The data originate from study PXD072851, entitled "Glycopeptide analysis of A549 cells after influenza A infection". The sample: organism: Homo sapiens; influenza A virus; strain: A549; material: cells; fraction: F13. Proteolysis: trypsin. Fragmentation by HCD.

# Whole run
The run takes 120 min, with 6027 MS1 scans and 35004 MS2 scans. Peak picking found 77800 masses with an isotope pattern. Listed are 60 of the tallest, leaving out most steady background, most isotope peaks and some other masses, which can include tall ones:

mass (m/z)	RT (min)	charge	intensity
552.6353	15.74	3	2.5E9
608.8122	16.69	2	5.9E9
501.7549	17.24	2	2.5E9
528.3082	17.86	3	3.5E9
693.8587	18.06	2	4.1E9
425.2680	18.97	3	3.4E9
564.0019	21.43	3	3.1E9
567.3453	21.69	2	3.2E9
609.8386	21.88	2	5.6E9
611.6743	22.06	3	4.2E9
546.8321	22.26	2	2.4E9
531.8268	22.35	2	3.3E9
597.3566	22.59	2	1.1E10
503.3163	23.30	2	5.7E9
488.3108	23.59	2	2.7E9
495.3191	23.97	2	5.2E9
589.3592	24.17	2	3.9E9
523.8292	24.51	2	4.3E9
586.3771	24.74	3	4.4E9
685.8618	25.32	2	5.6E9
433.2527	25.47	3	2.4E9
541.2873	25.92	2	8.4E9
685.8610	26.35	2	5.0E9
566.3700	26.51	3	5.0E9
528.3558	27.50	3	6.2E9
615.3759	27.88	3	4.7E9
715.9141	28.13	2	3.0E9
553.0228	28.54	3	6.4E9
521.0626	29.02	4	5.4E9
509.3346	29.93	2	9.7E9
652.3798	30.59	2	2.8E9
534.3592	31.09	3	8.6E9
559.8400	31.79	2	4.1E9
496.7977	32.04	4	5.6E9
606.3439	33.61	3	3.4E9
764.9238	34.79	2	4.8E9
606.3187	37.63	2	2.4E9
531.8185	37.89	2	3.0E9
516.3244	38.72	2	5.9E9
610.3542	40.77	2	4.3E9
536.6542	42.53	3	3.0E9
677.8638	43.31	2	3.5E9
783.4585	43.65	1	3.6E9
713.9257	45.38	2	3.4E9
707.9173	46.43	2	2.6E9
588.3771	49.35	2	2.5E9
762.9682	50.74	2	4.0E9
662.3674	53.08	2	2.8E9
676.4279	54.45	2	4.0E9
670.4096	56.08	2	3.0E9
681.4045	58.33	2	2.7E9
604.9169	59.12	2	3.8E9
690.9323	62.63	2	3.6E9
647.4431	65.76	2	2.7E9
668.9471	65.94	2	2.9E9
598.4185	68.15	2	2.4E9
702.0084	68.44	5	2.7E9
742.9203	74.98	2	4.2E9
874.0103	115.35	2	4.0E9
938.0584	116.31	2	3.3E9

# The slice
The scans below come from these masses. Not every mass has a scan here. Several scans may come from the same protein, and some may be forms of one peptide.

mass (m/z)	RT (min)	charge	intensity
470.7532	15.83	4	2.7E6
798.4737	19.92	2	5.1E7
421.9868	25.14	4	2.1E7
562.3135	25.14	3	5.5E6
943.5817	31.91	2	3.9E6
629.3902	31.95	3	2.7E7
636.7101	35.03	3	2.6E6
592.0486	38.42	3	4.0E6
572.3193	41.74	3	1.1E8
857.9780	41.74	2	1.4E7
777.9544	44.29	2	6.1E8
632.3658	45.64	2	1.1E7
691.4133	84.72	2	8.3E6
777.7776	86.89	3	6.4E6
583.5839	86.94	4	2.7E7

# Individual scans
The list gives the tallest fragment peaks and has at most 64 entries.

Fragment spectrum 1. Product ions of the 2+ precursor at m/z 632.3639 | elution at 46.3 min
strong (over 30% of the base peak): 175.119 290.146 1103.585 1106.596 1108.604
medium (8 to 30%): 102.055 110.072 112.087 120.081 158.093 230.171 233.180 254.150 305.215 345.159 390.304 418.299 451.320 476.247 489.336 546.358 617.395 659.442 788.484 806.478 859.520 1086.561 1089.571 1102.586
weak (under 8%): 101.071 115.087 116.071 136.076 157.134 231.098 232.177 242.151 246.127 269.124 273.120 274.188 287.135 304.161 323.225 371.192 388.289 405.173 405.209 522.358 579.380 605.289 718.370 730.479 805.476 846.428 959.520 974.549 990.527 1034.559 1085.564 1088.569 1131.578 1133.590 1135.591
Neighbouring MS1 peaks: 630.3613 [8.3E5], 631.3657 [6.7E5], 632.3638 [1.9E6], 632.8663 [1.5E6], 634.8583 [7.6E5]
Top candidate: (tmtpro)-LQLEATER - 99%
Fragment ions: 175.119 y1, 476.247 y4, 418.299 b1, 305.215 whole tag, 546.358 b2, 788.484 b4, 102.055 immonium E, 158.093 y1-17, 390.304 a1, 112.087 immonium R-17, 659.442 b3, 859.520 b5, 846.428 y7, 101.071 immonium Q, 287.135 y2-17, 718.370 y6, 304.161 y2, 605.289 y5, 371.192 internal QLE, 405.209 y3

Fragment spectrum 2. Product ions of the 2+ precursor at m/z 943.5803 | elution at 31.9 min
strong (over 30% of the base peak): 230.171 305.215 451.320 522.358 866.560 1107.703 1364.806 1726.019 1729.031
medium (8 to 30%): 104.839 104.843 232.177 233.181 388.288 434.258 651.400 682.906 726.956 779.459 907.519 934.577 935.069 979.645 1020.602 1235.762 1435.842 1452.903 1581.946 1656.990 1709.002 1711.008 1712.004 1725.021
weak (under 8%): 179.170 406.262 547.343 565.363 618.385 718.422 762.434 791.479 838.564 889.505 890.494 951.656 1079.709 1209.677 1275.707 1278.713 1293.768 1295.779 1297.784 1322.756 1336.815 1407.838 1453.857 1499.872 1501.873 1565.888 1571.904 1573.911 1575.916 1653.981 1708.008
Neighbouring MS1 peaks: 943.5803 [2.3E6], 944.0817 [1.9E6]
Top candidate: (tmtpro)-EK(tmtpro)LQQEAK(tmtpro) - 99%
Fragment ions: 451.320 y1, 522.358 y2, 1364.806 b6, 866.560 b2, 1107.703 b4, 305.215 whole tag, 979.645 b3, 1435.842 b7, 434.258 b1, 1235.762 b5, 935.069 precursor-17^2+, 779.459 y4, 651.400 y3, 907.519 y5, 1020.602 y6, 934.577 precursor-18^2+, 682.906 b6^2+, 1452.903 y7, 726.956 y7^2+, 890.494 y5-17, 838.564 a2, 762.434 y4-17, 718.422 b7^2+, 951.656 a3, 889.505 y5-18, 1336.815 a6, 618.385 b5^2+, 406.262 a1, 1079.709 a4, 1407.838 a7

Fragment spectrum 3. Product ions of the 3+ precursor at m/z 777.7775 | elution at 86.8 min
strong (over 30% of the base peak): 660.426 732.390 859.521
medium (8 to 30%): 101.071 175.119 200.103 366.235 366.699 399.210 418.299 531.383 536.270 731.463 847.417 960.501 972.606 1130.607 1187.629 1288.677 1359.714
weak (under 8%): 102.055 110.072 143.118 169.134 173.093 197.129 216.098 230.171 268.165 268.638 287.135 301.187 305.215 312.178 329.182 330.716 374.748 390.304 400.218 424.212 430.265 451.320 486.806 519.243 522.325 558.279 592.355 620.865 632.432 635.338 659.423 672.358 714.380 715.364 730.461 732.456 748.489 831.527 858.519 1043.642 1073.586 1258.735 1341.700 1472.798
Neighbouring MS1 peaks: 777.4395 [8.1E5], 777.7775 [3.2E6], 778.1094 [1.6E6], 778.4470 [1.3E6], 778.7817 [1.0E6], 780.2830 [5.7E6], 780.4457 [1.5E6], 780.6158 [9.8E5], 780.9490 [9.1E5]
Top candidate: (tmtpro)-LLEAQIATGGIIDPVHSHR - 99%
Fragment ions: 732.390 y6, 859.521 b5, 660.426 b3, 731.463 b4, 531.383 b2, 1187.629 y11, 1288.677 y12, 960.501 y8, 418.299 b1, 847.417 y7, 536.270 y4, 1359.714 y13, 972.606 b6, 200.103 internal AQ, 366.699 y6^2+, 175.119 y1, 399.210 y3, 101.071 immonium Q, 1130.607 y10, 715.364 y6-17, 831.527 a5, 110.072 immonium H, 1043.642 b7, 216.098 internal TGG, 312.178 y2, 1258.735 b10, 268.638 y4^2+, 169.134 internal PV-28, 1073.586 y9, 714.380 y6-18, 102.055 immonium E, 287.135 internal ATGG, 329.182 internal TGGI, 197.129 internal PV, 390.304 a1, 635.338 y5, 1472.798 y14, 305.215 whole tag, 424.212 y7^2+, 519.243 y4-17, 173.093 internal AT, 1341.700 y13-18, 632.432 a3, 558.279 internal PVHSH

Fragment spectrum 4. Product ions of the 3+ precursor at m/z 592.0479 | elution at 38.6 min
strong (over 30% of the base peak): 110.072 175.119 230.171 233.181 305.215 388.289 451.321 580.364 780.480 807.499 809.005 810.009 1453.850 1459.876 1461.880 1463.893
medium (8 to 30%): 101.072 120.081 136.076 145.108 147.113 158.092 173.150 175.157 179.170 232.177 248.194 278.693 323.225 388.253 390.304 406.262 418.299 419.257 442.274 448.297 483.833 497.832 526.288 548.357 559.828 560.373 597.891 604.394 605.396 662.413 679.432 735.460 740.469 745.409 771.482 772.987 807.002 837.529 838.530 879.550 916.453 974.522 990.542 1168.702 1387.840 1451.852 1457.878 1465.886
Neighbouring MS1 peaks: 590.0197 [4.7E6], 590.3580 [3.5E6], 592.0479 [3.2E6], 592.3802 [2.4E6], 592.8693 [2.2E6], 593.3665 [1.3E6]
Top candidate: (tmtpro)-TGK(tmtpro)VTVEK(tmtpro) - 99%
Fragment ions: 305.215 whole tag, 451.321 y1, 780.480 y4, 580.364 y2, 406.262 b1, 679.432 y3, 548.357 b5^2+, 879.550 y5, 448.297 b3^2+, 662.413 b7^2+, 497.832 b4^2+, 597.891 b6^2+

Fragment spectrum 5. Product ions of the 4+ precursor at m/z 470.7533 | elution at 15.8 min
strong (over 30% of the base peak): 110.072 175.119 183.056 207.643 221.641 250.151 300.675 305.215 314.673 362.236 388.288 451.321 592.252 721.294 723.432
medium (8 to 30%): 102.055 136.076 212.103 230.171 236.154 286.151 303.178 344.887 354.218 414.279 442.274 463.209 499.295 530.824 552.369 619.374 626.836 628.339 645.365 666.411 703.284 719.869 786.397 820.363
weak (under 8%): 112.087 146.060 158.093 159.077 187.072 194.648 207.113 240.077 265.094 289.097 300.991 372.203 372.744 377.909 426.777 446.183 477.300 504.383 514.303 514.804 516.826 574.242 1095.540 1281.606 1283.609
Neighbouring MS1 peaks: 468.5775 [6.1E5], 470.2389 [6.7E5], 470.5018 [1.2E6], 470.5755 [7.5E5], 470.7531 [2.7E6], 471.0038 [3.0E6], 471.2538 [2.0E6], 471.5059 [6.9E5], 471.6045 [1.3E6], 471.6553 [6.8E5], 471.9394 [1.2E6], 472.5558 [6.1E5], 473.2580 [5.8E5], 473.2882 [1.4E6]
Top candidate: (tmtpro)-HGEK(tmtpro)VEEC(cam)QR - 99%
Fragment ions: 221.641 b1^2+, 305.215 whole tag, 110.072 immonium H, 314.673 b3^2+, 721.294 y5, 250.151 b2^2+, 592.252 y4, 175.119 y1, 354.218 b4^3+, 820.363 y6, 463.209 y3, 442.274 b1, 102.055 immonium E, 499.295 b2, 703.284 y5-18, 530.824 b4^2+, 414.279 a1, 619.374 internal GEK(tmtpro), 626.836 y7^2+, 628.339 b3, 719.869 y9^2+, 286.151 y2-17, 303.178 y2, 112.087 immonium R-17, 158.093 y1-17, 446.183 y3-17, 574.242 y4-18, 159.077 internal GE-28, 187.072 internal GE, 289.097 internal C(cam)Q

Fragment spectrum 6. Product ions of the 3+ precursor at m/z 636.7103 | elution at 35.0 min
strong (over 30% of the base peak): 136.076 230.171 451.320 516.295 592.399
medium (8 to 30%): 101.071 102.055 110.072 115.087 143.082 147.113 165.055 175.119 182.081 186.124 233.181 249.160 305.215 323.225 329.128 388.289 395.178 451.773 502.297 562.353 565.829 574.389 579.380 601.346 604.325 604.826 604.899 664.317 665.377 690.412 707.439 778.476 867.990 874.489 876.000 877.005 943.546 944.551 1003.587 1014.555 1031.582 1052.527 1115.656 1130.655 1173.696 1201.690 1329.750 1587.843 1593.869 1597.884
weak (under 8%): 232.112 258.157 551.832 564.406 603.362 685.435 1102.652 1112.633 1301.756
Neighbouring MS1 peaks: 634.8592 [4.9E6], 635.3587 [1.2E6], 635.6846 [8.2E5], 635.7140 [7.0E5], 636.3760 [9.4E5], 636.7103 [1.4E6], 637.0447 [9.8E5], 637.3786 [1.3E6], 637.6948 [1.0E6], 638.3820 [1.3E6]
Top candidate: (tmtpro)-RLQAEEVAQQK(tmtpro) - 99%
Fragment ions: 451.320 y1, 516.295 b6^2+, 1031.582 b6, 305.215 whole tag, 565.829 b7^2+, 579.380 y2, 101.071 immonium Q, 601.346 b8^2+, 1173.696 a8, 1130.655 b7, 665.377 b9^2+, 451.773 b5^2+, 1201.690 b8, 778.476 y4, 562.353 y2-17, 707.439 y3, 690.412 y3-17, 1329.750 b9, 102.055 immonium E, 1014.555 b6-17, 1003.587 a6, 1102.652 a7, 685.435 b3-17, 1112.633 b7-18, 1301.756 a9

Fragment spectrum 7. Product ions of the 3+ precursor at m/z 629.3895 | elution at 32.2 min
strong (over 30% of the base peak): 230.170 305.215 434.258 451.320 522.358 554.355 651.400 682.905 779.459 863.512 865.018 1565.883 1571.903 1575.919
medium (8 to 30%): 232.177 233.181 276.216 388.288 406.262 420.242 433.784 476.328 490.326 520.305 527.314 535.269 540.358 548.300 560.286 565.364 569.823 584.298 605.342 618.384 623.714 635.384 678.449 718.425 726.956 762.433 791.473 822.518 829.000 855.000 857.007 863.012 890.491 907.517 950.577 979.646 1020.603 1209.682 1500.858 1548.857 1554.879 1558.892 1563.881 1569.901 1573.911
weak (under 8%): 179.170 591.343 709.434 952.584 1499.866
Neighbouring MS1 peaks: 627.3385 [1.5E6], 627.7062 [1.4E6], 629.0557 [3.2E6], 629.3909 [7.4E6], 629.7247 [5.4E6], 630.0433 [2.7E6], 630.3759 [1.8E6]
The same neutral mass as scan 2, at another charge and at about the same time. The peaks in common include scan 2's b7^2+, y1, y2, y3, y4, y5, y6 and y7^2+.
Top candidate: (tmtpro)-EK(tmtpro)LQQEAK(tmtpro) - 99%
Fragment ions: 451.320 y1, 522.358 y2, 305.215 whole tag, 651.400 y3, 434.258 b1, 554.355 b4^2+, 682.905 b6^2+, 779.459 y4, 618.384 b5^2+, 433.784 b2^2+, 907.517 y5, 490.326 b3^2+, 1020.603 y6, 718.425 b7^2+, 762.433 y4-17, 726.956 y7^2+, 623.714 precursor-17^3+, 890.491 y5-17, 406.262 a1, 979.646 b3

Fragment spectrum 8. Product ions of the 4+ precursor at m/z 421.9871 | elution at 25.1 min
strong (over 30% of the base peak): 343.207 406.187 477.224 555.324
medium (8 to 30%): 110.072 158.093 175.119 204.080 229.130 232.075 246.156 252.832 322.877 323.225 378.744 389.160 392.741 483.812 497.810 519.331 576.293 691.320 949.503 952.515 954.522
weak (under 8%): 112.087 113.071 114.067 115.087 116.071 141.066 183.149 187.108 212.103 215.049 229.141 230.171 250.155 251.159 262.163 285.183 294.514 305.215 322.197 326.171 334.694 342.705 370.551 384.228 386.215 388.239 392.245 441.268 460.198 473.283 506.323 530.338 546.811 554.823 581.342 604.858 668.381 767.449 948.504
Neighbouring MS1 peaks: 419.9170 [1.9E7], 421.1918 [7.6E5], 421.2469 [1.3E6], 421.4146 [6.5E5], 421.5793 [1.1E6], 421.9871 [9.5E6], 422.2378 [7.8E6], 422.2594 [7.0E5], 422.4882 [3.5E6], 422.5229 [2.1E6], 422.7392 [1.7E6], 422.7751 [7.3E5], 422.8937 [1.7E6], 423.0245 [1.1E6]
Top candidate: (tmtpro)-SHRVPLDVAC(cam)AR - 99%
Fragment ions: 555.324 b7^2+, 477.224 y4, 406.187 y3, 343.207 b3^2+, 392.741 b4^2+, 175.119 y1, 246.156 y2, 576.293 y5, 232.075 internal AC(cam), 110.072 immonium H, 204.080 internal AC(cam)-28, 389.160 y3-17, 497.810 b6^2+, 229.130 y2-17, 158.093 y1-17, 691.320 y6, 262.163 b4^3+, 334.694 b3-17^2+, 370.551 b7^3+, 326.171 internal PLD, 294.514 b5^3+, 112.087 immonium R-17, 229.141 b3^3+, 392.245 b1, 384.228 b4-17^2+, 305.215 whole tag, 460.198 y4-17, 767.449 b4-17, 604.858 b8^2+, 441.268 b5^2+, 668.381 b3-17, 386.215 y10^3+, 546.811 b7-17^2+

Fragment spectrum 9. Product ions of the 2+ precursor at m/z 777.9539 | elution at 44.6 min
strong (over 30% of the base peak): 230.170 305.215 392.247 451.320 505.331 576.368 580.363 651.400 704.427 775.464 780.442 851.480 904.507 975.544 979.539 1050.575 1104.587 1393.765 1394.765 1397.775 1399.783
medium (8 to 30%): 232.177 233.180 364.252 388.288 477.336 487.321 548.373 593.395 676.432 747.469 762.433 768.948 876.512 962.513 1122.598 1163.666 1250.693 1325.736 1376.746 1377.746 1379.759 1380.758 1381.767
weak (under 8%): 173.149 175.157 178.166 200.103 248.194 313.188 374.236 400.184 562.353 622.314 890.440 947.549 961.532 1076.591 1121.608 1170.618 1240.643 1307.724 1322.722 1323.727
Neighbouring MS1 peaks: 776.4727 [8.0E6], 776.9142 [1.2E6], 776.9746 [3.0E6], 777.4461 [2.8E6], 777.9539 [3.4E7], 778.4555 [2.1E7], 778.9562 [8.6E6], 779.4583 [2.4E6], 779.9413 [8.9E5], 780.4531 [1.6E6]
Top candidate: (tmtpro)-SLAQAEAEK(tmtpro) - 99%
Fragment ions: 704.427 b4, 392.247 b1, 451.320 y1, 576.368 b3, 904.507 b6, 651.400 y3, 505.331 b2, 851.480 y5, 775.464 b5, 305.215 whole tag, 1104.587 b8, 780.442 y4, 975.544 b7, 580.363 y2, 1050.575 y7, 979.539 y6, 477.336 a2, 1163.666 y8, 676.432 a4, 548.373 a3, 768.948 precursor-18^2+, 364.252 a1, 487.321 b2-18, 962.513 y6-17, 876.512 a6, 762.433 y4-18, 747.469 a5, 562.353 y2-18, 961.532 y6-18, 1076.591 a8, 200.103 internal AQ, 947.549 a7, 400.184 internal AQAE, 313.188 internal LAQ

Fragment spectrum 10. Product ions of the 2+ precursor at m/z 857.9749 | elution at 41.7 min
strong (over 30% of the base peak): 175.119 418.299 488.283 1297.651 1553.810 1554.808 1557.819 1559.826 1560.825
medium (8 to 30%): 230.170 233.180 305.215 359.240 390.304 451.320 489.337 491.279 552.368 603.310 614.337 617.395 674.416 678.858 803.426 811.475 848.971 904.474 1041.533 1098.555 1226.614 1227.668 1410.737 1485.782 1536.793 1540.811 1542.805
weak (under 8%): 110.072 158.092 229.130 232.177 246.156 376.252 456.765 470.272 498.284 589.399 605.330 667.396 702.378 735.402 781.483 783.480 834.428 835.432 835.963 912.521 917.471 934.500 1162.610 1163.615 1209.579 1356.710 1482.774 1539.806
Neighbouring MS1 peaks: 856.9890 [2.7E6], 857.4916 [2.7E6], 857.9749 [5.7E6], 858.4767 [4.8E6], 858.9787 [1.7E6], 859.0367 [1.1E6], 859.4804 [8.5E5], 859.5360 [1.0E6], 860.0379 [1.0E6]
Top candidate: (tmtpro)-LAQGHTTVDELAR - 99%
Fragment ions: 488.283 y4, 418.299 b1, 1297.651 y12, 175.119 y1, 1098.555 y10, 305.215 whole tag, 489.337 b2, 390.304 a1, 359.240 y3, 617.395 b3, 678.858 b10^2+, 848.971 precursor-18^2+, 904.474 y8, 1227.668 b9, 1226.614 y11, 614.337 b9^2+, 1041.533 y9, 674.416 b4, 811.475 b5, 603.310 y5, 803.426 y7, 498.284 b7-18^2+, 783.480 a5, 1209.579 y11-17, 456.765 b6^2+, 702.378 y6, 589.399 a3, 912.521 b6, 246.156 y2, 1356.710 b10, 158.092 y1-17, 735.402 b11^2+, 229.130 y2-17, 470.272 y4-18, 110.072 immonium H, 605.330 b9-18^2+

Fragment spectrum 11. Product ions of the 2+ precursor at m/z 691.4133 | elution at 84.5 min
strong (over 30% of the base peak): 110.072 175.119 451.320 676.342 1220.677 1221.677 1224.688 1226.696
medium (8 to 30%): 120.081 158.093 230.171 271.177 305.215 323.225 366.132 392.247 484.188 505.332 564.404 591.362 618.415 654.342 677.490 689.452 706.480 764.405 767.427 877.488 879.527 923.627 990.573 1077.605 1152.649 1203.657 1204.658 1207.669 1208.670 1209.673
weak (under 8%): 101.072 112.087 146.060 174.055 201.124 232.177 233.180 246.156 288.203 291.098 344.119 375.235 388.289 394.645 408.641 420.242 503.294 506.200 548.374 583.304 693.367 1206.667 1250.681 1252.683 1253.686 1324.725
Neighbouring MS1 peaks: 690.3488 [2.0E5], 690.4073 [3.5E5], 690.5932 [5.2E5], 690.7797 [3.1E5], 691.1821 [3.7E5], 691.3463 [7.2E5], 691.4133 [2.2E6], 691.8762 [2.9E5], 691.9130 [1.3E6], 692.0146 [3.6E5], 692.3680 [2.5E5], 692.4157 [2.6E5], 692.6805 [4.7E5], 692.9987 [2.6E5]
Top candidate: (tmtpro)-SLLAW(kyn)QSLR - 90%
Fragment ions: 175.119 y1, 676.342 y5-17, 618.415 b3, 505.332 b2, 689.452 b4, 392.247 b1, 305.215 whole tag, 158.093 y1-17, 764.405 y6, 877.488 y7, 271.177 y2-17, 879.527 b5, 990.573 y8, 503.294 y4, 112.087 immonium R-17, 693.367 y5, 101.072 immonium Q, 375.235 y3, 288.203 y2

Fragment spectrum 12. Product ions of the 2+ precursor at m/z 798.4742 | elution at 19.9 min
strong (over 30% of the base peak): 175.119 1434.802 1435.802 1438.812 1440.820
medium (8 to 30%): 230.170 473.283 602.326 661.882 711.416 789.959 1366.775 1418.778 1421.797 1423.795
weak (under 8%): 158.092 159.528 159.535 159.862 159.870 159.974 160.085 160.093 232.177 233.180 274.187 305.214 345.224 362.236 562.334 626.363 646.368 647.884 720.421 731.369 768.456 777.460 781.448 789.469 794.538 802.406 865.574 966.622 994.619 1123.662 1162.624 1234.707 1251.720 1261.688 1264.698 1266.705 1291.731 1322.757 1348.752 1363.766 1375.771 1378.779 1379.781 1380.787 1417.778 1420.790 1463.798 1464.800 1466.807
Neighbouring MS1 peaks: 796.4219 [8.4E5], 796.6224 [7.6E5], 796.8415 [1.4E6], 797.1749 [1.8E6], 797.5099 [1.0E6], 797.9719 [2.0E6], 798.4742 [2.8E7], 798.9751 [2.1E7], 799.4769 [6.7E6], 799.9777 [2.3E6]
Top candidate: (tmtpro)-GK(tmtpro)AEEQAVR - 99%
Fragment ions: 175.119 y1, 789.959 precursor-17^2+, 473.283 y4, 602.326 y5, 661.882 b7^2+, 711.416 b8^2+, 626.363 b6^2+, 994.619 b4, 1322.757 b7, 802.406 y7, 1123.662 b5, 305.214 whole tag, 789.469 precursor-18^2+, 794.538 b2, 345.224 y3, 1251.720 b6, 865.574 b3, 731.369 y6, 1234.707 y8, 562.334 b5^2+, 362.236 b1, 274.187 y2, 158.092 y1-17, 966.622 a4

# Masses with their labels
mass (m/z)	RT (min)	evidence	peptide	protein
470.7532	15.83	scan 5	(tmtpro)-HGEK(tmtpro)VEEC(cam)QR	PLEC
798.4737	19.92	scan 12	(tmtpro)-GK(tmtpro)AEEQAVR	PLEC
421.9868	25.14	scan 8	(tmtpro)-SHRVPLDVAC(cam)AR	PLEC
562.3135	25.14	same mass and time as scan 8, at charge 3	(tmtpro)-SHRVPLDVAC(cam)AR	PLEC
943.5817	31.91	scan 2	(tmtpro)-EK(tmtpro)LQQEAK(tmtpro)	PLEC
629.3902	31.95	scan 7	(tmtpro)-EK(tmtpro)LQQEAK(tmtpro)	PLEC
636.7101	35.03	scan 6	(tmtpro)-RLQAEEVAQQK(tmtpro)	PLEC
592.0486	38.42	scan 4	(tmtpro)-TGK(tmtpro)VTVEK(tmtpro)	PLEC
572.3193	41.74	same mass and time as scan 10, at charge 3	(tmtpro)-LAQGHTTVDELAR	PLEC
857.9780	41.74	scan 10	(tmtpro)-LAQGHTTVDELAR	PLEC
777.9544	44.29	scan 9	(tmtpro)-SLAQAEAEK(tmtpro)	PLEC
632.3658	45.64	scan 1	(tmtpro)-LQLEATER	PLEC
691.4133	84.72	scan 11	(tmtpro)-SLLAW(kyn)QSLR	PLEC
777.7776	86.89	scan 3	(tmtpro)-LLEAQIATGGIIDPVHSHR	PLEC (or a close relative)
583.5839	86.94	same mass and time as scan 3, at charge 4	(tmtpro)-LLEAQIATGGIIDPVHSHR	PLEC (or a close relative)

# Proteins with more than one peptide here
- Scans 1, 2, 3, 4, 5, 6, 7, 8, 9, 10, 11 and 12: 11 peptides of Plectin (PLEC, Q15149). These scans cover residues 1029-1037, 1398-1407, 1596-1603, 1782-1801, 1814-1822, 2597-2604, 2809-2821, 3286-3297, 3413-3420 and 3601-3619 of its 4684 residues. 1 of the peptides could also come from a close relative.